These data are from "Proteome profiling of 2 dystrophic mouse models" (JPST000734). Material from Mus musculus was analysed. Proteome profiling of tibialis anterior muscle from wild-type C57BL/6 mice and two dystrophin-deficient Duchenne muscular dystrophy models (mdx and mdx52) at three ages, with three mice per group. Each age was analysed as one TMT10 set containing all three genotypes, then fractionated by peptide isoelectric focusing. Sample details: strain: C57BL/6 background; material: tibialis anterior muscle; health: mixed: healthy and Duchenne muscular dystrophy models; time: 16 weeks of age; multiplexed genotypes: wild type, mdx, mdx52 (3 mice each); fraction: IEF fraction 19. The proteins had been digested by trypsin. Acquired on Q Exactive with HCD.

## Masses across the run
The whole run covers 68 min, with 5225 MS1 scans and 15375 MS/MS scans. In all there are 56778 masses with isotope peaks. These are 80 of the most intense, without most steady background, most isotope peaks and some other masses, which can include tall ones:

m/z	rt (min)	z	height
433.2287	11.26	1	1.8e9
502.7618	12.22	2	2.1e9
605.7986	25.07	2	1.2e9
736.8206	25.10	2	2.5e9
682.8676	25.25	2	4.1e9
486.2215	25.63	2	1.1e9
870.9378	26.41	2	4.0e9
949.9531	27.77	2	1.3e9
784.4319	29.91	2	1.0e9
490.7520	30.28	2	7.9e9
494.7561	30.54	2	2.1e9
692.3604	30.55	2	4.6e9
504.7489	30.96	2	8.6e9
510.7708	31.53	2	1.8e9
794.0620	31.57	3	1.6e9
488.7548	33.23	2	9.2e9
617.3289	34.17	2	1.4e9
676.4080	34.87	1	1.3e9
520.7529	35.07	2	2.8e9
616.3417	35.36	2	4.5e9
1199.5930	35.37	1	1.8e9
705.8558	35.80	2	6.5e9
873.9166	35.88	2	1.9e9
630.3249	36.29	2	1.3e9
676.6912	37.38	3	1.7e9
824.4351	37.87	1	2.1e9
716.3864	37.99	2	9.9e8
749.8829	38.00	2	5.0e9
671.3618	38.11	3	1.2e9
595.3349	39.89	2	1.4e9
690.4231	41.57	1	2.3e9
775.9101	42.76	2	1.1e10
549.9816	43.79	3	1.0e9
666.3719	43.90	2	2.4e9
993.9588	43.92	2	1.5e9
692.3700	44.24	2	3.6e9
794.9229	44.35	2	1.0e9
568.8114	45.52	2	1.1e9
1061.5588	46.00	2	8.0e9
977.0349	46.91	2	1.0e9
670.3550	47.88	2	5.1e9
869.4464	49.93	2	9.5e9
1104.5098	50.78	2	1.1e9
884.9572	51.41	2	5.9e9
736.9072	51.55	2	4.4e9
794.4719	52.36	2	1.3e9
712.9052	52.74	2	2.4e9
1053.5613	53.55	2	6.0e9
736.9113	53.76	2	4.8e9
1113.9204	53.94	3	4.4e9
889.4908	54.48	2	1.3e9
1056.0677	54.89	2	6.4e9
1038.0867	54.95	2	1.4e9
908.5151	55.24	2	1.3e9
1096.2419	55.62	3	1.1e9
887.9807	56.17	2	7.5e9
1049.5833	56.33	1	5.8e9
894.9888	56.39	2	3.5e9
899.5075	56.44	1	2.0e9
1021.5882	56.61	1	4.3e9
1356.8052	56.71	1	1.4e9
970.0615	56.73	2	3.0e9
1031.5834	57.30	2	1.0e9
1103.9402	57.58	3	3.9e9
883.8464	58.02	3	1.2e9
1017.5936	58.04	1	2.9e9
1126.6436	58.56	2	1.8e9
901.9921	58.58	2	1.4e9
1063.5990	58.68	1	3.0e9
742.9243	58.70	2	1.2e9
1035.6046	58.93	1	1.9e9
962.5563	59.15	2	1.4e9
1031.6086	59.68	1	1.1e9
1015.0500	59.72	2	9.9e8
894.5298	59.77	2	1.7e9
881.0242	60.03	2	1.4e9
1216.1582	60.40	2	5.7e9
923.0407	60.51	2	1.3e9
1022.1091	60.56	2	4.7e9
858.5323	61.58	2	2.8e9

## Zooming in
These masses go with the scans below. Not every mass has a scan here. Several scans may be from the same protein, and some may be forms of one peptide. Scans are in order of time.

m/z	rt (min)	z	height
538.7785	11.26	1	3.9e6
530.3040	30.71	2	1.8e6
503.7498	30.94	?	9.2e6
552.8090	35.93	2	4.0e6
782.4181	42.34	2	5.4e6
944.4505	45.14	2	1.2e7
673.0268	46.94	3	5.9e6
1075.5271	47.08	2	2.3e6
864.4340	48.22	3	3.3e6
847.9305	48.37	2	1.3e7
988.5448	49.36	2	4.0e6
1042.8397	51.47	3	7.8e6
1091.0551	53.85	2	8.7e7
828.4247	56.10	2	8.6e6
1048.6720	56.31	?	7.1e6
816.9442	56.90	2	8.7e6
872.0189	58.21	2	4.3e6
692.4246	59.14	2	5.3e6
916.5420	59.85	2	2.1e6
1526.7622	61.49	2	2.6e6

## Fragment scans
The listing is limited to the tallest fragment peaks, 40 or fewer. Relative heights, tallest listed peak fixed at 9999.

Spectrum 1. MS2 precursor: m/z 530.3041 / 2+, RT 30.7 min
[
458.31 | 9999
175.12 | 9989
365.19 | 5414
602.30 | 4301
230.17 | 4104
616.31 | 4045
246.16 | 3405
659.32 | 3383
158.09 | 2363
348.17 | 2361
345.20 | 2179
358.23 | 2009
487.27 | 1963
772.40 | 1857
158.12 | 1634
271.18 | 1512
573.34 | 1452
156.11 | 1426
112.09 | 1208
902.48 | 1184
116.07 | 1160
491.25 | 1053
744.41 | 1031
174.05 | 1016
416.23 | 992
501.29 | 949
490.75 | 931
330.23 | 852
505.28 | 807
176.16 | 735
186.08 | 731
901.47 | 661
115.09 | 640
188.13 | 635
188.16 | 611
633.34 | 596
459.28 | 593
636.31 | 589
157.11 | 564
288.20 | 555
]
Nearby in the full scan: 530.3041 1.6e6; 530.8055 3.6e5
Proposed peptide: (tmt)-QEN(deam)GILR
Match confidence: very high, 98%
Other possibilities: none
Protein: Kinectin (Ktn1, Q61595) (or a close relative)
Assignments:
[
458.31 | 9999 = y(4)
175.12 | 9989 = y(1)
365.19 | 5414 = unknown
602.30 | 4301 = b(3)
230.17 | 4104 = whole tag
616.31 | 4045 = unknown
246.16 | 3405 = unknown
659.32 | 3383 = b(4)
158.09 | 2363 = y(1)-NH3
348.17 | 2361 = unknown
345.20 | 2179 = unknown
358.23 | 2009 = b(1)
487.27 | 1963 = b(2)
772.40 | 1857 = b(5)
158.12 | 1634 = unknown
271.18 | 1512 = y(2)-NH3
573.34 | 1452 = y(5)
156.11 | 1426 = unknown
112.09 | 1208 = imm R-NH3
902.48 | 1184 = unknown
116.07 | 1160 = unknown
491.25 | 1053 = unknown
744.41 | 1031 = a(5)
174.05 | 1016 = unknown
416.23 | 992 = unknown
501.29 | 949 = unknown
490.75 | 931 = unknown
330.23 | 852 = a(1)
505.28 | 807 = unknown
176.16 | 735 = unknown
186.08 | 731 = unknown
901.47 | 661 = unknown
115.09 | 640 = unknown
188.13 | 635 = unknown
188.16 | 611 = unknown
633.34 | 596 = unknown
459.28 | 593 = a(2)
636.31 | 589 = unknown
157.11 | 564 = y(1)-H2O
288.20 | 555 = y(2)
]

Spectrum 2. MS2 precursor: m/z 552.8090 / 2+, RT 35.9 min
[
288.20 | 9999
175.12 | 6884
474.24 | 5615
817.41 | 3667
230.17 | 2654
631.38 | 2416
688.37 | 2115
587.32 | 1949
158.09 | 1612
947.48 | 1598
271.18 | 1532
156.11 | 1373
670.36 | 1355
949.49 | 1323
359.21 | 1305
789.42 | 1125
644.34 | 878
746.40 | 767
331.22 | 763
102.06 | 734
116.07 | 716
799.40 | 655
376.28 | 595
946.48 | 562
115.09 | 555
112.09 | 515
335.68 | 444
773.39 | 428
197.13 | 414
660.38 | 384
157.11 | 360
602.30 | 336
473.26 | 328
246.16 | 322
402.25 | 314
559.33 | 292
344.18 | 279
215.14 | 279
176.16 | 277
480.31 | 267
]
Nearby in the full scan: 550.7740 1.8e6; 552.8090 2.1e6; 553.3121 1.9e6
Proposed peptide: (tmt)-EDLTEIR
Match confidence: very high, 99%
Other possibilities: none
Protein: Large ribosomal subunit protein uL10 (Rplp0, P14869)
Assignments:
[
288.20 | 9999 = y(2)
175.12 | 6884 = y(1)
474.24 | 5615 = b(2)
817.41 | 3667 = b(5)
230.17 | 2654 = whole tag
631.38 | 2416 = y(5)
688.37 | 2115 = b(4)
587.32 | 1949 = b(3)
158.09 | 1612 = y(1)-NH3
947.48 | 1598 = unknown
271.18 | 1532 = y(2)-NH3
156.11 | 1373 = unknown
670.36 | 1355 = b(4)-H2O
949.49 | 1323 = unknown
359.21 | 1305 = b(1)
789.42 | 1125 = a(5)
644.34 | 878 = unknown
746.40 | 767 = y(6)
331.22 | 763 = a(1)
102.06 | 734 = imm E
116.07 | 716 = unknown
799.40 | 655 = b(5)-H2O
376.28 | 595 = unknown
946.48 | 562 = unknown
115.09 | 555 = unknown
112.09 | 515 = imm R-NH3
335.68 | 444 = unknown
773.39 | 428 = unknown
197.13 | 414 = internal LT-H2O
660.38 | 384 = a(4)
157.11 | 360 = y(1)-H2O
602.30 | 336 = unknown
473.26 | 328 = unknown
246.16 | 322 = unknown
402.25 | 314 = unknown
559.33 | 292 = a(3)
344.18 | 279 = internal LTE
215.14 | 279 = internal LT
176.16 | 277 = unknown
480.31 | 267 = unknown
]

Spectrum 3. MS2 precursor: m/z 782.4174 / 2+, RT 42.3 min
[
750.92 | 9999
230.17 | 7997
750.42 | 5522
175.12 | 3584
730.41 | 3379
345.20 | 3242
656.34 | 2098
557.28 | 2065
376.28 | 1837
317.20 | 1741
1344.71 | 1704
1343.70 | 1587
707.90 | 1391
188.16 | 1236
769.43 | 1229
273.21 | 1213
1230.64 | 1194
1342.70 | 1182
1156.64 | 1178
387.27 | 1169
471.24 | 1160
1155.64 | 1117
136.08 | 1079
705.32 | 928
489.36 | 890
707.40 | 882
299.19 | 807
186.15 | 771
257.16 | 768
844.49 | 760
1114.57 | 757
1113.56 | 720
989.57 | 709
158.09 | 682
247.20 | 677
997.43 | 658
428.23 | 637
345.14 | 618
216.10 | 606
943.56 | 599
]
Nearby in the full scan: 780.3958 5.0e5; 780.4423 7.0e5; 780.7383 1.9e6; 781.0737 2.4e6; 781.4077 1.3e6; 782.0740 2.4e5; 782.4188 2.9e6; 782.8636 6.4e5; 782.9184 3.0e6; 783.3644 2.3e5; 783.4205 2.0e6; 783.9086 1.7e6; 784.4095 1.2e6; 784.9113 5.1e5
Proposed peptide: (tmt)-DM(ox)EVLSQEIVR
Match confidence: very high, 99%
Other possibilities: none
Protein: GRIP1-associated protein 1 (Gripap1, Q8VD04)
Assignments:
[
750.92 | 9999 = parent-CH4SO++ iso1
230.17 | 7997 = whole tag
750.42 | 5522 = parent-CH4SO++
175.12 | 3584 = y(1)
730.41 | 3379 = unknown
345.20 | 3242 = b(1)
656.34 | 2098 = b(4)-CH4SO
557.28 | 2065 = b(3)-CH4SO
376.28 | 1837 = unknown
317.20 | 1741 = a(1)
1344.71 | 1704 = unknown
1343.70 | 1587 = unknown
707.90 | 1391 = unknown
188.16 | 1236 = unknown
769.43 | 1229 = b(5)-CH4SO
273.21 | 1213 = unknown
1230.64 | 1194 = unknown
1342.70 | 1182 = unknown
1156.64 | 1178 = y(10)-CH4SO iso1
387.27 | 1169 = y(3)
471.24 | 1160 = unknown
1155.64 | 1117 = y(10)-CH4SO
136.08 | 1079 = unknown
705.32 | 928 = unknown
489.36 | 890 = unknown
707.40 | 882 = unknown
299.19 | 807 = unknown
186.15 | 771 = unknown
257.16 | 768 = y(2)-NH3
844.49 | 760 = y(7)
1114.57 | 757 = b(8)-CH4SO iso1
1113.56 | 720 = b(8)-CH4SO
989.57 | 709 = unknown
158.09 | 682 = y(1)-NH3
247.20 | 677 = unknown
997.43 | 658 = unknown
428.23 | 637 = b(2)-CH4SO
345.14 | 618 = unknown
216.10 | 606 = unknown
943.56 | 599 = y(8)
]

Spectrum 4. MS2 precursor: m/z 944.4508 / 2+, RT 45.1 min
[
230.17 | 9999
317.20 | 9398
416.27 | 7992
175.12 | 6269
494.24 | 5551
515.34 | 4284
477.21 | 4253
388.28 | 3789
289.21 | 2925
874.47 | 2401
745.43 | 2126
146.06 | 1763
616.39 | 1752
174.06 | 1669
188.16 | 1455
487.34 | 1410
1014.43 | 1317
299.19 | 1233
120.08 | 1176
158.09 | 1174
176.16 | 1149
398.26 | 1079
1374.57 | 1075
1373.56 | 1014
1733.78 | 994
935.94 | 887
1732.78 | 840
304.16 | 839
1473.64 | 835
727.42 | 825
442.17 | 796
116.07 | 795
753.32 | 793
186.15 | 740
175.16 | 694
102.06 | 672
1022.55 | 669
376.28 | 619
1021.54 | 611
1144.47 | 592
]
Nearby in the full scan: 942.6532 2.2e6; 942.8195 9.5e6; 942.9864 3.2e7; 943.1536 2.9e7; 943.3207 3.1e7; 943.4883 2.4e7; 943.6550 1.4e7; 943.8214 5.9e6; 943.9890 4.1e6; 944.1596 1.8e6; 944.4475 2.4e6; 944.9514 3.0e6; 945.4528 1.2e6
Proposed peptide: (tmt)-SVVTEEFNGSDW(kyn)ER
Match confidence: high, 90%
Other possibilities: none
Protein: Centromere protein V (Cenpv, Q9CXS4)
Assignments:
[
230.17 | 9999 = whole tag
317.20 | 9398 = b(1)
416.27 | 7992 = b(2)
175.12 | 6269 = y(1)
494.24 | 5551 = y(3)
515.34 | 4284 = b(3)
477.21 | 4253 = y(3)-NH3
388.28 | 3789 = a(2)
289.21 | 2925 = a(1)
874.47 | 2401 = b(6)
745.43 | 2126 = b(5)
146.06 | 1763 = unknown
616.39 | 1752 = b(4)
174.06 | 1669 = unknown
188.16 | 1455 = unknown
487.34 | 1410 = a(3)
1014.43 | 1317 = y(8)
299.19 | 1233 = unknown
120.08 | 1176 = imm F
158.09 | 1174 = y(1)-NH3
176.16 | 1149 = unknown
398.26 | 1079 = b(2)-H2O
1374.57 | 1075 = y(11) iso1
1373.56 | 1014 = y(11)
1733.78 | 994 = unknown
935.94 | 887 = parent-NH3++
1732.78 | 840 = unknown
304.16 | 839 = y(2)
1473.64 | 835 = unknown
727.42 | 825 = b(5)-H2O
442.17 | 796 = unknown
116.07 | 795 = unknown
753.32 | 793 = y(6)
186.15 | 740 = unknown
175.16 | 694 = unknown
102.06 | 672 = imm E
1022.55 | 669 = b(7) iso1
376.28 | 619 = unknown
1021.54 | 611 = b(7)
1144.47 | 592 = unknown
]

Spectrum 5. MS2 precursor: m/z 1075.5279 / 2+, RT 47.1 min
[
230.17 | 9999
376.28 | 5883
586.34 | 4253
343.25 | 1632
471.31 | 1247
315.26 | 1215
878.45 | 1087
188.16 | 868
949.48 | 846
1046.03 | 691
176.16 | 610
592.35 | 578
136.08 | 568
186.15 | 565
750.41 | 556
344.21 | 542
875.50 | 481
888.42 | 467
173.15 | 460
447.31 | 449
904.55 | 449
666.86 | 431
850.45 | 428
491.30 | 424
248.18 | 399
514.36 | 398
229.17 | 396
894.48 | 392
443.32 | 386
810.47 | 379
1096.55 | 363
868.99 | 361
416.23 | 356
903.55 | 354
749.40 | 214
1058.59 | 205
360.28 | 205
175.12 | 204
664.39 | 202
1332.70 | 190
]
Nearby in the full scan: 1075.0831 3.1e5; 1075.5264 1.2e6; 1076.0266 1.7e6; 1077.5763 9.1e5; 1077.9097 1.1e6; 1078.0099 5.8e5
Proposed peptide: (tmt)-LQDYEAFC(cam)GSSATDK(tmt)
Match confidence: very high, 99%
Other possibilities: none
Protein: Adenylyltransferase and sulfurtransferase MOCS3 (Mocs3, A2BDX3)
Assignments:
[
230.17 | 9999 = whole tag
376.28 | 5883 = y(1)
586.34 | 4253 = b(3)
343.25 | 1632 = b(1)
471.31 | 1247 = b(2)
315.26 | 1215 = a(1)
878.45 | 1087 = b(5)
188.16 | 868 = unknown
949.48 | 846 = b(6)
1046.03 | 691 = unknown
176.16 | 610 = unknown
592.35 | 578 = y(3)
136.08 | 568 = imm Y
186.15 | 565 = unknown
750.41 | 556 = y(5)
344.21 | 542 = unknown
875.50 | 481 = unknown
888.42 | 467 = unknown
173.15 | 460 = unknown
447.31 | 449 = unknown
904.55 | 449 = unknown
666.86 | 431 = unknown
850.45 | 428 = a(5)
491.30 | 424 = y(2)
248.18 | 399 = unknown
514.36 | 398 = unknown
229.17 | 396 = unknown
894.48 | 392 = y(7)
443.32 | 386 = a(2)
810.47 | 379 = unknown
1096.55 | 363 = b(7)
868.99 | 361 = unknown
416.23 | 356 = unknown
903.55 | 354 = unknown
749.40 | 214 = b(4)
1058.59 | 205 = unknown
360.28 | 205 = unknown
175.12 | 204 = unknown
664.39 | 202 = unknown
1332.70 | 190 = unknown
]

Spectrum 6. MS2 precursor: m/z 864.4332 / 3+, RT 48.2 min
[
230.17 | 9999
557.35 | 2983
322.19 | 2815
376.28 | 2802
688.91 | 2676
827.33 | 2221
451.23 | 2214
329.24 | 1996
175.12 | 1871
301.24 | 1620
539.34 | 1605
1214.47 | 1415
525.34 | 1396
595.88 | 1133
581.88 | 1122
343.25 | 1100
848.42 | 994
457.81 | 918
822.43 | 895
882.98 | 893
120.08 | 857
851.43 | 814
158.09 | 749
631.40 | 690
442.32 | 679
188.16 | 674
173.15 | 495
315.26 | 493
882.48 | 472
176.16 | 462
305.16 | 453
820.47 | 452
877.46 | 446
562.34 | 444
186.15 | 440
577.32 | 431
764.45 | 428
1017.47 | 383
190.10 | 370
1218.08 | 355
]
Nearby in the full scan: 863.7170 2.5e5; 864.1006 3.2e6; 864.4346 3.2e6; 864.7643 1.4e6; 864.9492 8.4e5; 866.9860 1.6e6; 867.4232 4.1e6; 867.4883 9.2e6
Proposed peptide: (tmt)-VIDK(tmt)YLADGGSADTC(cam)DEFR with an M+1 precursor
Match confidence: very high, 99%
Other possibilities: none
Protein: Ankyrin repeat domain-containing protein 2 (Ankrd2, Q9WV06)
Assignments:
[
230.17 | 9999 = whole tag
557.35 | 2983 = b(3)
322.19 | 2815 = y(2)
376.28 | 2802 = unknown
688.91 | 2676 = b(8)++
827.33 | 2221 = y(6)
451.23 | 2214 = y(3)
329.24 | 1996 = b(1)
175.12 | 1871 = y(1)
301.24 | 1620 = a(1)
539.34 | 1605 = b(5)++
1214.47 | 1415 = y(11)
525.34 | 1396 = unknown
595.88 | 1133 = b(6)++
581.88 | 1122 = unknown
343.25 | 1100 = unknown
848.42 | 994 = unknown
457.81 | 918 = b(4)++
822.43 | 895 = unknown
882.98 | 893 = b(13)++ iso1
120.08 | 857 = imm F
851.43 | 814 = unknown
158.09 | 749 = y(1)-NH3
631.40 | 690 = b(7)++
442.32 | 679 = b(2)
188.16 | 674 = unknown
173.15 | 495 = unknown
315.26 | 493 = unknown
882.48 | 472 = b(13)++
176.16 | 462 = unknown
305.16 | 453 = y(2)-NH3
820.47 | 452 = unknown
877.46 | 446 = unknown
562.34 | 444 = unknown
186.15 | 440 = unknown
577.32 | 431 = unknown
764.45 | 428 = unknown
1017.47 | 383 = y(16)++
190.10 | 370 = unknown
1218.08 | 355 = unknown
]

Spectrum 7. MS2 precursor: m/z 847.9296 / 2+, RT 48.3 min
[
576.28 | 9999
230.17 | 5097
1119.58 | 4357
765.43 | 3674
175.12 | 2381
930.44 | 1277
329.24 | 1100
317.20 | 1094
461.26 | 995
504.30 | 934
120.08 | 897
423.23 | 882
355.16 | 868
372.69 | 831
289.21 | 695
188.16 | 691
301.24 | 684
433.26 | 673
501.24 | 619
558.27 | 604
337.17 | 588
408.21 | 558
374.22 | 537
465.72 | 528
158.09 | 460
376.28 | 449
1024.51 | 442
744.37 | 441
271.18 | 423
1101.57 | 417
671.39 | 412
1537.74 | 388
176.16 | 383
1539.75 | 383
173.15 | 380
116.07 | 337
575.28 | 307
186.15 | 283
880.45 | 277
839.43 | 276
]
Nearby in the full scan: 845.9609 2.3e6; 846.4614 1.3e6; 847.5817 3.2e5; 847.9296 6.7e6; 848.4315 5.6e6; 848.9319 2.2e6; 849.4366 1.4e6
Proposed peptide: (tmt)-SGSDPAADAATSFLR
Match confidence: very high, 99%
Other possibilities: none
Protein: Isoform Br2 of Ankyrin-1 (Ank1, Q02357-2) (or a close relative)
Assignments:
[
576.28 | 9999 = b(4)
230.17 | 5097 = whole tag
1119.58 | 4357 = y(11)
765.43 | 3674 = y(7)
175.12 | 2381 = y(1)
930.44 | 1277 = b(8)
329.24 | 1100 = unknown
317.20 | 1094 = b(1)
461.26 | 995 = b(3)
504.30 | 934 = y(4)-H2O
120.08 | 897 = imm F
423.23 | 882 = unknown
355.16 | 868 = internal DPAA
372.69 | 831 = unknown
289.21 | 695 = a(1)
188.16 | 691 = unknown
301.24 | 684 = unknown
433.26 | 673 = a(3)
501.24 | 619 = unknown
558.27 | 604 = b(4)-H2O
337.17 | 588 = unknown
408.21 | 558 = unknown
374.22 | 537 = b(2)
465.72 | 528 = unknown
158.09 | 460 = y(1)-NH3
376.28 | 449 = unknown
1024.51 | 442 = unknown
744.37 | 441 = b(6)
271.18 | 423 = y(2)-NH3
1101.57 | 417 = y(11)-H2O
671.39 | 412 = unknown
1537.74 | 388 = unknown
176.16 | 383 = unknown
1539.75 | 383 = unknown
173.15 | 380 = unknown
116.07 | 337 = unknown
575.28 | 307 = unknown
186.15 | 283 = unknown
880.45 | 277 = y(8)
839.43 | 276 = parent-NH3++
]

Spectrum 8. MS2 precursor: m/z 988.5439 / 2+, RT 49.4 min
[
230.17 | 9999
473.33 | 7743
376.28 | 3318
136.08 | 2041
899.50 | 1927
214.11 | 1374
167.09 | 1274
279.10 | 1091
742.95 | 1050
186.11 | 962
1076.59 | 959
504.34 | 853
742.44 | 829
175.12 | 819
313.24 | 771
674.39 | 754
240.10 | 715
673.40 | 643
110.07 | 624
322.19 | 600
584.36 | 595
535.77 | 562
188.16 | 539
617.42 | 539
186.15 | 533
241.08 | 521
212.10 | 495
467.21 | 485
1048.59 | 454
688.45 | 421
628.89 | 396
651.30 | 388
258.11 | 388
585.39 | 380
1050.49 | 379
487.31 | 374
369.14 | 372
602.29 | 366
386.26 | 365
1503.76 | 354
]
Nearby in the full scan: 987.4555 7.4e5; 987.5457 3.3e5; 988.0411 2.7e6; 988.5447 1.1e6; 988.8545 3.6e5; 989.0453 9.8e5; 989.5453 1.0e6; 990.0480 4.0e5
Proposed peptide: (tmt)-IYDLNK(succ)PEAEPK(tmt) with an M+1 precursor
Match confidence: low, 40%
Other possibilities: none
Protein: Serine-threonine kinase receptor-associated protein (Strap, Q9Z1Z2), if the peptide is right
Assignments:
[
230.17 | 9999 = whole tag
473.33 | 7743 = y(2)
376.28 | 3318 = y(1)
136.08 | 2041 = imm Y
899.50 | 1927 = y(6)
214.11 | 1374 = unknown
167.09 | 1274 = unknown
279.10 | 1091 = unknown
742.95 | 1050 = unknown
186.11 | 962 = unknown
1076.59 | 959 = b(6)
504.34 | 853 = unknown
742.44 | 829 = unknown
175.12 | 819 = unknown
313.24 | 771 = unknown
674.39 | 754 = unknown
240.10 | 715 = unknown
673.40 | 643 = y(4)
110.07 | 624 = unknown
322.19 | 600 = unknown
584.36 | 595 = y(3)-H2O
535.77 | 562 = unknown
188.16 | 539 = unknown
617.42 | 539 = unknown
186.15 | 533 = unknown
241.08 | 521 = unknown
212.10 | 495 = unknown
467.21 | 485 = unknown
1048.59 | 454 = a(6)
688.45 | 421 = unknown
628.89 | 396 = unknown
651.30 | 388 = unknown
258.11 | 388 = unknown
585.39 | 380 = unknown
1050.49 | 379 = unknown
487.31 | 374 = unknown
369.14 | 372 = unknown
602.29 | 366 = unknown
386.26 | 365 = unknown
1503.76 | 354 = unknown
]

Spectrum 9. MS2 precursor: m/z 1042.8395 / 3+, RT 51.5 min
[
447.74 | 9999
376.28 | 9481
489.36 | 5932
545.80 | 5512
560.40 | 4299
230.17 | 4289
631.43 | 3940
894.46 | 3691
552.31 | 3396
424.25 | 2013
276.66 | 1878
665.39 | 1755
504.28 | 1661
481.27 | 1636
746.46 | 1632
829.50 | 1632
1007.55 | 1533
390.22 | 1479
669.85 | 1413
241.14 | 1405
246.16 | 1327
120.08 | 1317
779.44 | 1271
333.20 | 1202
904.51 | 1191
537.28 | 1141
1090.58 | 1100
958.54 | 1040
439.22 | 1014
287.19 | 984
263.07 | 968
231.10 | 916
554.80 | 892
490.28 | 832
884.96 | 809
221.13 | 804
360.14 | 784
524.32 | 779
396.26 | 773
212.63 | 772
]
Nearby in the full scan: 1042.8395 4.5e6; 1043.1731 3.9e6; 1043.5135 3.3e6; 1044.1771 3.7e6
Proposed peptide: (tmt)-GHGALNDLTFTEEVDM(ox)EEM(ox)DAALK(tmt)
Match confidence: very high, 99%
Other possibilities: none
Protein: Inter-alpha-trypsin inhibitor heavy chain H3 (Itih3, Q61704)
Assignments:
[
447.74 | 9999 = b(7)++
376.28 | 9481 = y(1)
489.36 | 5932 = y(2)
545.80 | 5512 = b(9)-H2O++
560.40 | 4299 = y(3)
230.17 | 4289 = whole tag
631.43 | 3940 = y(4)
894.46 | 3691 = b(7)
552.31 | 3396 = b(4)
424.25 | 2013 = b(2)
276.66 | 1878 = b(4)++
665.39 | 1755 = b(5)
504.28 | 1661 = b(8)++
481.27 | 1636 = b(3)
746.46 | 1632 = y(5)
829.50 | 1632 = y(6)-CH4SO
1007.55 | 1533 = b(8)
390.22 | 1479 = b(6)++
669.85 | 1413 = b(11)-H2O++
241.14 | 1405 = b(3)++
246.16 | 1327 = unknown
120.08 | 1317 = imm F
779.44 | 1271 = b(6)
333.20 | 1202 = b(5)++
904.51 | 1191 = unknown
537.28 | 1141 = unknown
1090.58 | 1100 = b(9)-H2O
958.54 | 1040 = y(7)-CH4SO
439.22 | 1014 = b(7)-NH3++
287.19 | 984 = b(1)
263.07 | 968 = internal DM(ox)
231.10 | 916 = internal TE
554.80 | 892 = b(9)++
490.28 | 832 = unknown
884.96 | 809 = unknown
221.13 | 804 = unknown
360.14 | 784 = internal TEE
524.32 | 779 = a(4)
396.26 | 773 = a(2)
212.63 | 772 = b(2)++
]

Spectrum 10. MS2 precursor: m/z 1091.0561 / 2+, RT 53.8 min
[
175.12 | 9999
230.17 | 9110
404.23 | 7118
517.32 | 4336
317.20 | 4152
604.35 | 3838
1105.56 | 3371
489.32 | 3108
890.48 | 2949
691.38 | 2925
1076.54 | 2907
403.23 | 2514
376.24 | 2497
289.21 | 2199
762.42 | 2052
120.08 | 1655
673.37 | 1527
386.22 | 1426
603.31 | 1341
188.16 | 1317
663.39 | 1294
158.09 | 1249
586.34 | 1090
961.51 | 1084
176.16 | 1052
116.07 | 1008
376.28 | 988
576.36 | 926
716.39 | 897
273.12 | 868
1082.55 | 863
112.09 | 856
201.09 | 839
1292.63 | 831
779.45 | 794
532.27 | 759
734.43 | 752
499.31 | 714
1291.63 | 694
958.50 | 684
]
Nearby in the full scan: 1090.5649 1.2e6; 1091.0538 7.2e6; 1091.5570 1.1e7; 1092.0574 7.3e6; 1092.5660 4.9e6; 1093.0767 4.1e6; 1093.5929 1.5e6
Proposed peptide: (tmt)-SSLSSAQADFNQLAELDR
Match confidence: very high, 99%
Other possibilities: none
Protein: Spectrin alpha chain, non-erythrocytic 1 (Sptan1, P16546)
Assignments:
[
175.12 | 9999 = y(1)
230.17 | 9110 = whole tag
404.23 | 7118 = b(2)
517.32 | 4336 = b(3)
317.20 | 4152 = b(1)
604.35 | 3838 = b(4)
1105.56 | 3371 = y(9)
489.32 | 3108 = a(3)
890.48 | 2949 = b(7)
691.38 | 2925 = b(5)
1076.54 | 2907 = b(9)
403.23 | 2514 = y(3)
376.24 | 2497 = a(2)
289.21 | 2199 = a(1)
762.42 | 2052 = b(6)
120.08 | 1655 = imm F
673.37 | 1527 = b(5)-H2O
386.22 | 1426 = b(2)-H2O
603.31 | 1341 = y(5)
188.16 | 1317 = unknown
663.39 | 1294 = a(5)
158.09 | 1249 = y(1)-NH3
586.34 | 1090 = b(4)-H2O
961.51 | 1084 = b(8)
176.16 | 1052 = unknown
116.07 | 1008 = unknown
376.28 | 988 = unknown
576.36 | 926 = a(4)
716.39 | 897 = y(6)
273.12 | 868 = y(2)-NH3
1082.55 | 863 = parent-NH3++
112.09 | 856 = imm R-NH3
201.09 | 839 = internal AE
1292.63 | 831 = y(11) iso1
779.45 | 794 = unknown
532.27 | 759 = y(4)
734.43 | 752 = a(6)
499.31 | 714 = b(3)-H2O
1291.63 | 694 = y(11)
958.50 | 684 = y(8)
]

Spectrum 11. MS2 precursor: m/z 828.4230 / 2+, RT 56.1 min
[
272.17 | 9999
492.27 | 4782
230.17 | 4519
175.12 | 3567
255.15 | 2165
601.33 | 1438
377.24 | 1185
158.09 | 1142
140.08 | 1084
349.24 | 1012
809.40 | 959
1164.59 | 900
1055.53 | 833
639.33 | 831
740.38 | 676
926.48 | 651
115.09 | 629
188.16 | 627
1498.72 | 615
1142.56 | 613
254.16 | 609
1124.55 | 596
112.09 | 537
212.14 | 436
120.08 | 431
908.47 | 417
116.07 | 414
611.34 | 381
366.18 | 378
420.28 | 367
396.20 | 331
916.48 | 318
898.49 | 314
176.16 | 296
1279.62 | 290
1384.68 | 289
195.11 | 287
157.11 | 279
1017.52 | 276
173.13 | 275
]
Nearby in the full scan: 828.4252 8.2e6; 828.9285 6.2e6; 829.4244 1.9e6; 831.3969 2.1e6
Proposed peptide: (tmt)-FDFTSVESIEPR
Match confidence: high, 90%
Other possibilities: none
Protein: Adhesion G protein-coupled receptor E5 (Adgre5, Q9Z0M6)
Assignments:
[
272.17 | 9999 = y(2)
492.27 | 4782 = b(2)
230.17 | 4519 = whole tag
175.12 | 3567 = y(1)
255.15 | 2165 = y(2)-NH3
601.33 | 1438 = y(5)
377.24 | 1185 = b(1)
158.09 | 1142 = y(1)-NH3
140.08 | 1084 = unknown
349.24 | 1012 = a(1)
809.40 | 959 = b(5)-H2O
1164.59 | 900 = y(10)
1055.53 | 833 = b(7)
639.33 | 831 = b(3)
740.38 | 676 = b(4)
926.48 | 651 = b(6)
115.09 | 629 = unknown
188.16 | 627 = unknown
1498.72 | 615 = unknown
1142.56 | 613 = b(8)
254.16 | 609 = y(2)-H2O
1124.55 | 596 = b(8)-H2O
112.09 | 537 = imm R-NH3
212.14 | 436 = unknown
120.08 | 431 = imm F
908.47 | 417 = b(6)-H2O
116.07 | 414 = unknown
611.34 | 381 = a(3)
366.18 | 378 = unknown
420.28 | 367 = unknown
396.20 | 331 = unknown
916.48 | 318 = y(8)
898.49 | 314 = a(6)
176.16 | 296 = unknown
1279.62 | 290 = y(11)
1384.68 | 289 = b(10)
195.11 | 287 = unknown
157.11 | 279 = y(1)-H2O
1017.52 | 276 = y(9)
173.13 | 275 = unknown
]

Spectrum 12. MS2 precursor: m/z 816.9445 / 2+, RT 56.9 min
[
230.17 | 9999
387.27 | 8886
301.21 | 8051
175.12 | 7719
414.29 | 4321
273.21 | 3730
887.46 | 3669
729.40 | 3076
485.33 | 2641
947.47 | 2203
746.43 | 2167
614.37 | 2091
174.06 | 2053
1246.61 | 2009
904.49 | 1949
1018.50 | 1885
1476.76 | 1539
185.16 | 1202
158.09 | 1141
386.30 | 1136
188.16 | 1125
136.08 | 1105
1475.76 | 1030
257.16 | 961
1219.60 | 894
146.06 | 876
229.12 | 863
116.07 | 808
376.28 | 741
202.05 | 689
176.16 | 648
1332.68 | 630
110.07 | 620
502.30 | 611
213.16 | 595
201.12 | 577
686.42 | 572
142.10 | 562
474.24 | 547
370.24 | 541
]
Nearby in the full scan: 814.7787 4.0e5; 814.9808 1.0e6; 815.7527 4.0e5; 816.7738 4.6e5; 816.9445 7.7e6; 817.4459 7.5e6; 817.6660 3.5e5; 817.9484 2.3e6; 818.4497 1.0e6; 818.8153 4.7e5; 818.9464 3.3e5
Proposed peptide: (tmt)-ALAEDW(diox)ALDLVR
Match confidence: high, 90%
Other possibilities: none
Protein: Adenylyltransferase and sulfurtransferase MOCS3 (Mocs3, A2BDX3)
Assignments:
[
230.17 | 9999 = whole tag
387.27 | 8886 = y(3)
301.21 | 8051 = b(1)
175.12 | 7719 = y(1)
414.29 | 4321 = b(2)
273.21 | 3730 = a(1)
887.46 | 3669 = y(7)-NH3
729.40 | 3076 = b(5)
485.33 | 2641 = b(3)
947.47 | 2203 = b(6)
746.43 | 2167 = unknown
614.37 | 2091 = b(4)
174.06 | 2053 = unknown
1246.61 | 2009 = b(9)
904.49 | 1949 = y(7)
1018.50 | 1885 = b(7)
1476.76 | 1539 = unknown
185.16 | 1202 = internal LV-CO
158.09 | 1141 = y(1)-NH3
386.30 | 1136 = a(2)
188.16 | 1125 = unknown
136.08 | 1105 = unknown
1475.76 | 1030 = unknown
257.16 | 961 = y(2)-NH3
1219.60 | 894 = y(10)
146.06 | 876 = unknown
229.12 | 863 = internal LD
116.07 | 808 = unknown
376.28 | 741 = unknown
202.05 | 689 = unknown
176.16 | 648 = unknown
1332.68 | 630 = y(11)
110.07 | 620 = unknown
502.30 | 611 = y(4)
213.16 | 595 = internal LV
201.12 | 577 = internal LD-CO
686.42 | 572 = y(6)
142.10 | 562 = unknown
474.24 | 547 = unknown
370.24 | 541 = y(3)-NH3
]

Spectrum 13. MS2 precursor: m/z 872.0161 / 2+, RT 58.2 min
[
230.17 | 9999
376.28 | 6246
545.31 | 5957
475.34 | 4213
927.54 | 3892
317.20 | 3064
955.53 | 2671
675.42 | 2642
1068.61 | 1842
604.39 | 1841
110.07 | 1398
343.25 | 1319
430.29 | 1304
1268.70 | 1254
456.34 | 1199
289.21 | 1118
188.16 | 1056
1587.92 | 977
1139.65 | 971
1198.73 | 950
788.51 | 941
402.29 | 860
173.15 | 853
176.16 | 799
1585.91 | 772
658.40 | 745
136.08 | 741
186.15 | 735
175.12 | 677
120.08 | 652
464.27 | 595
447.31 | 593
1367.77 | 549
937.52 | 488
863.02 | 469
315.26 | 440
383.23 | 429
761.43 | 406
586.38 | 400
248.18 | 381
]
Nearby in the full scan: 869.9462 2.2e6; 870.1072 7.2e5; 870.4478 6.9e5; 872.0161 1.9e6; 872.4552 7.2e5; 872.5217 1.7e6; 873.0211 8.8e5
Proposed peptide: (tmt)-SLDLD(-h2o)SIIAEVK(tmt)
Match confidence: moderate, 65%
Other possibilities: (tmt)-SLDLDS(-h2o)IIAEVK(tmt), very low, 25%
Protein: Keratin, type II cytoskeletal 1 (KRT1, P04264, Homo sapiens) (or a close relative), a common contaminant
Assignments (top candidate):
[
230.17 | 9999 = whole tag
376.28 | 6246 = y(1)
545.31 | 5957 = b(3)
475.34 | 4213 = y(2)
927.54 | 3892 = a(7)
317.20 | 3064 = b(1)
955.53 | 2671 = b(7)
675.42 | 2642 = y(4)
1068.61 | 1842 = b(8)
604.39 | 1841 = y(3)
110.07 | 1398 = unknown
343.25 | 1319 = unknown
430.29 | 1304 = b(2)
1268.70 | 1254 = b(10)
456.34 | 1199 = unknown
289.21 | 1118 = a(1)
188.16 | 1056 = unknown
1587.92 | 977 = unknown
1139.65 | 971 = b(9)
1198.73 | 950 = y(9)
788.51 | 941 = y(5)
402.29 | 860 = a(2)
173.15 | 853 = unknown
176.16 | 799 = unknown
1585.91 | 772 = unknown
658.40 | 745 = b(4)
136.08 | 741 = unknown
186.15 | 735 = unknown
175.12 | 677 = unknown
120.08 | 652 = unknown
464.27 | 595 = unknown
447.31 | 593 = unknown
1367.77 | 549 = b(11)
937.52 | 488 = b(7)-H2O
863.02 | 469 = parent-H2O++
315.26 | 440 = unknown
383.23 | 429 = unknown
761.43 | 406 = unknown
586.38 | 400 = y(3)-H2O
248.18 | 381 = unknown
]

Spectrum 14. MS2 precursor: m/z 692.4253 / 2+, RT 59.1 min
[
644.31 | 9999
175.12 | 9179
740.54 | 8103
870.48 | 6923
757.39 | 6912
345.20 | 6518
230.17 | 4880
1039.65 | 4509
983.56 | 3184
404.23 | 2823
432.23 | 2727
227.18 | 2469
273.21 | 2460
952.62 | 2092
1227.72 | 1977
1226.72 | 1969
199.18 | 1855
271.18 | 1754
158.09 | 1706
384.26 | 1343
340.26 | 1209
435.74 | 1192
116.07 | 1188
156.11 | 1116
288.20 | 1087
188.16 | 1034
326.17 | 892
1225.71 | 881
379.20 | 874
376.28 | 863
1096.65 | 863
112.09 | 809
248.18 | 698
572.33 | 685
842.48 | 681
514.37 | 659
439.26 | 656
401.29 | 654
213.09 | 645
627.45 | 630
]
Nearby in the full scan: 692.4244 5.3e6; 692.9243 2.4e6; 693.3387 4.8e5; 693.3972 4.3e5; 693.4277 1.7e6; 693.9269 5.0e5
Proposed peptide: (tmt)-DSPDLLLLLR
Match confidence: very high, 99%
Other possibilities: none
Protein: Negative elongation factor B (Nelfb, Q8C4Y3)
Assignments:
[
644.31 | 9999 = b(4)
175.12 | 9179 = y(1)
740.54 | 8103 = y(6)
870.48 | 6923 = b(6)
757.39 | 6912 = b(5)
345.20 | 6518 = b(1)
230.17 | 4880 = whole tag
1039.65 | 4509 = y(9)
983.56 | 3184 = b(7)
404.23 | 2823 = a(2)
432.23 | 2727 = b(2)
227.18 | 2469 = internal LL
273.21 | 2460 = unknown
952.62 | 2092 = y(8)
1227.72 | 1977 = unknown
1226.72 | 1969 = unknown
199.18 | 1855 = internal LL-CO
271.18 | 1754 = y(2)-NH3
158.09 | 1706 = y(1)-NH3
384.26 | 1343 = y(3)-NH3
340.26 | 1209 = internal LLL
435.74 | 1192 = unknown
116.07 | 1188 = unknown
156.11 | 1116 = unknown
288.20 | 1087 = y(2)
188.16 | 1034 = unknown
326.17 | 892 = internal PDL
1225.71 | 881 = unknown
379.20 | 874 = unknown
376.28 | 863 = unknown
1096.65 | 863 = b(8)
112.09 | 809 = imm R-NH3
248.18 | 698 = unknown
572.33 | 685 = unknown
842.48 | 681 = a(6)
514.37 | 659 = y(4)
439.26 | 656 = internal PDLL
401.29 | 654 = y(3)
213.09 | 645 = internal PD
627.45 | 630 = y(5)
]

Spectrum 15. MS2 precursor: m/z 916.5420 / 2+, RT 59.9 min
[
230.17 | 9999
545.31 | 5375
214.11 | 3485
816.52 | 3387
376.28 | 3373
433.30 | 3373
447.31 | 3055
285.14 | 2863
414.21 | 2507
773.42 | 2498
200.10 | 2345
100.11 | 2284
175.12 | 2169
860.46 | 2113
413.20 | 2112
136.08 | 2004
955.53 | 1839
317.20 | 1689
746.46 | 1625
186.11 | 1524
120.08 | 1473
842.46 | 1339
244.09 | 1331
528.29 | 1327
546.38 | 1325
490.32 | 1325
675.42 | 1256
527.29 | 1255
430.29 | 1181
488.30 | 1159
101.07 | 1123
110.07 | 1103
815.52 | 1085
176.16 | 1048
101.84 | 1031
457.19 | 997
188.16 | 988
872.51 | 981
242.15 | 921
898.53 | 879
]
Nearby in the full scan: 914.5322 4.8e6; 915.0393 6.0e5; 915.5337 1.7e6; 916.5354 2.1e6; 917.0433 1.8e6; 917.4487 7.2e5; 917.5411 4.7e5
Proposed peptide: (tmt)-SLDLDSIIAEVK(tmt)A
Match confidence: very high, 99%
Other possibilities: none
Protein: Keratin, type II cytoskeletal 1 (KRT1, P04264, Homo sapiens) (or a close relative), a common contaminant
Assignments:
[
230.17 | 9999 = whole tag
545.31 | 5375 = b(3)
214.11 | 3485 = unknown
816.52 | 3387 = unknown
376.28 | 3373 = unknown
433.30 | 3373 = unknown
447.31 | 3055 = y(2)
285.14 | 2863 = unknown
414.21 | 2507 = unknown
773.42 | 2498 = b(5)
200.10 | 2345 = unknown
100.11 | 2284 = unknown
175.12 | 2169 = unknown
860.46 | 2113 = b(6)
413.20 | 2112 = unknown
136.08 | 2004 = unknown
955.53 | 1839 = b(7)-H2O
317.20 | 1689 = b(1)
746.46 | 1625 = y(5)
186.11 | 1524 = unknown
120.08 | 1473 = unknown
842.46 | 1339 = unknown
244.09 | 1331 = unknown
528.29 | 1327 = unknown
546.38 | 1325 = y(3)
490.32 | 1325 = unknown
675.42 | 1256 = y(4)
527.29 | 1255 = unknown
430.29 | 1181 = b(2)
488.30 | 1159 = unknown
101.07 | 1123 = unknown
110.07 | 1103 = unknown
815.52 | 1085 = unknown
176.16 | 1048 = unknown
101.84 | 1031 = unknown
457.19 | 997 = unknown
188.16 | 988 = unknown
872.51 | 981 = unknown
242.15 | 921 = unknown
898.53 | 879 = unknown
]

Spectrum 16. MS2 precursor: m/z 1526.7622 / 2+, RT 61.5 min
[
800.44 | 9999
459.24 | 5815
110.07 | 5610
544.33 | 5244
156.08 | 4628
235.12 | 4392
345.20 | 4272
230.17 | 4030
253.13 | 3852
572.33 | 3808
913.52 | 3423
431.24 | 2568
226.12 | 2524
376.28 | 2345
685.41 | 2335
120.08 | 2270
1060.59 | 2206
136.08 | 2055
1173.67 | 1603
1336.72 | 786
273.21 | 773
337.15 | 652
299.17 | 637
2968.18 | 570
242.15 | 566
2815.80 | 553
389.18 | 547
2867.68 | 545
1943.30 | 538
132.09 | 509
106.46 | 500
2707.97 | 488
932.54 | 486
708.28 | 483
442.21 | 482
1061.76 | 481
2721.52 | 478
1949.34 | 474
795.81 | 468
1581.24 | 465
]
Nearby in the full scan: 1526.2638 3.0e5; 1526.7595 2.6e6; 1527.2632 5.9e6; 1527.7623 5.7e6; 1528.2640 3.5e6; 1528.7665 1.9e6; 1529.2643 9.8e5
Proposed peptide: (tmt)-DNIIDLFLYQPQYLNAIQTM(ox)C(cam)PH
Match confidence: high, 90%
Other possibilities: (tmt)-DNIIDLFLYQP(ox)QYLNAIQTMC(cam)PH, very low, 10%
Protein: Eukaryotic translation initiation factor 3 subunit E (Eif3e, P60229)
Assignments (top candidate):
[
800.44 | 9999 = b(5)
459.24 | 5815 = b(2)
110.07 | 5610 = imm H
544.33 | 5244 = a(3)
156.08 | 4628 = y(1)
235.12 | 4392 = y(2)-H2O
345.20 | 4272 = b(1)
230.17 | 4030 = whole tag
253.13 | 3852 = y(2)
572.33 | 3808 = b(3)
913.52 | 3423 = b(6)
431.24 | 2568 = a(2)
226.12 | 2524 = internal QP
376.28 | 2345 = unknown
685.41 | 2335 = b(4)
120.08 | 2270 = imm F
1060.59 | 2206 = b(7)
136.08 | 2055 = imm Y
1173.67 | 1603 = b(8)
1336.72 | 786 = unknown
273.21 | 773 = unknown
337.15 | 652 = unknown
299.17 | 637 = internal LNA
2968.18 | 570 = unknown
242.15 | 566 = internal IQ
2815.80 | 553 = unknown
389.18 | 547 = internal YQP
2867.68 | 545 = unknown
1943.30 | 538 = unknown
132.09 | 509 = unknown
106.46 | 500 = unknown
2707.97 | 488 = unknown
932.54 | 486 = unknown
708.28 | 483 = unknown
442.21 | 482 = b(2)-NH3
1061.76 | 481 = unknown
2721.52 | 478 = unknown
1949.34 | 474 = unknown
795.81 | 468 = unknown
1581.24 | 465 = unknown
]

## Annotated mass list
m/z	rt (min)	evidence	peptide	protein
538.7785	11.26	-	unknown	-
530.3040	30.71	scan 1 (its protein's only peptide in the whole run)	(tmt)-QEN(deam)GILR	Ktn1 (or a close relative) (rests on one peptide)
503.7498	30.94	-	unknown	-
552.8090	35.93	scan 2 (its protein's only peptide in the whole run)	(tmt)-EDLTEIR	Rplp0 (rests on one peptide)
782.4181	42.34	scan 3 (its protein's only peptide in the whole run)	(tmt)-DM(ox)EVLSQEIVR	Gripap1 (rests on one peptide)
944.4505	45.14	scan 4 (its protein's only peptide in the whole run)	(tmt)-SVVTEEFNGSDW(kyn)ER	Cenpv (rests on one peptide)
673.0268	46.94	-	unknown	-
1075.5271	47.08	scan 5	(tmt)-LQDYEAFC(cam)GSSATDK(tmt)	Mocs3
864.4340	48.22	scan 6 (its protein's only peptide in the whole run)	(tmt)-VIDK(tmt)YLADGGSADTC(cam)DEFR with an M+1 precursor	Ankrd2 (rests on one peptide)
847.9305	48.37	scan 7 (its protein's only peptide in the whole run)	(tmt)-SGSDPAADAATSFLR	Ank1 (or a close relative) (rests on one peptide)
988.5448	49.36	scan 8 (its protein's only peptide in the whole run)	(tmt)-IYDLNK(succ)PEAEPK(tmt) with an M+1 precursor (only a guess)	Strap, if the peptide is right (rests on one peptide)
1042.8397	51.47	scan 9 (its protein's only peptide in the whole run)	(tmt)-GHGALNDLTFTEEVDM(ox)EEM(ox)DAALK(tmt)	Itih3 (rests on one peptide)
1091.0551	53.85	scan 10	(tmt)-SSLSSAQADFNQLAELDR	Sptan1
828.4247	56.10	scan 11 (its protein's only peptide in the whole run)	(tmt)-FDFTSVESIEPR	Adgre5 (rests on one peptide)
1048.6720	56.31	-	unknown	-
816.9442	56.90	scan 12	(tmt)-ALAEDW(diox)ALDLVR	Mocs3
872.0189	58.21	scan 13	(tmt)-SLDLD(-h2o)SIIAEVK(tmt) (site uncertain)	KRT1 of Homo sapiens (or a close relative), a contaminant
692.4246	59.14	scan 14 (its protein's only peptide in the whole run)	(tmt)-DSPDLLLLLR	Nelfb (rests on one peptide)
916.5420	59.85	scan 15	(tmt)-SLDLDSIIAEVK(tmt)A	KRT1 of Homo sapiens (or a close relative), a contaminant
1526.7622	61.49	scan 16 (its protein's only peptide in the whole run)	(tmt)-DNIIDLFLYQPQYLNAIQTM(ox)C(cam)PH (site uncertain)	Eif3e (rests on one peptide)

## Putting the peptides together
- Scans 5 and 12: 2 peptides of Adenylyltransferase and sulfurtransferase MOCS3 (Mocs3, A2BDX3). These scans cover residues 160-171 and 309-323 of its 460 residues.
- Scans 13 and 15: 2 peptides of Keratin, type II cytoskeletal 1 (KRT1, P04264, Homo sapiens), a common contaminant. These scans cover residues 344-356 of its 644 residues. Each could also come from a close relative.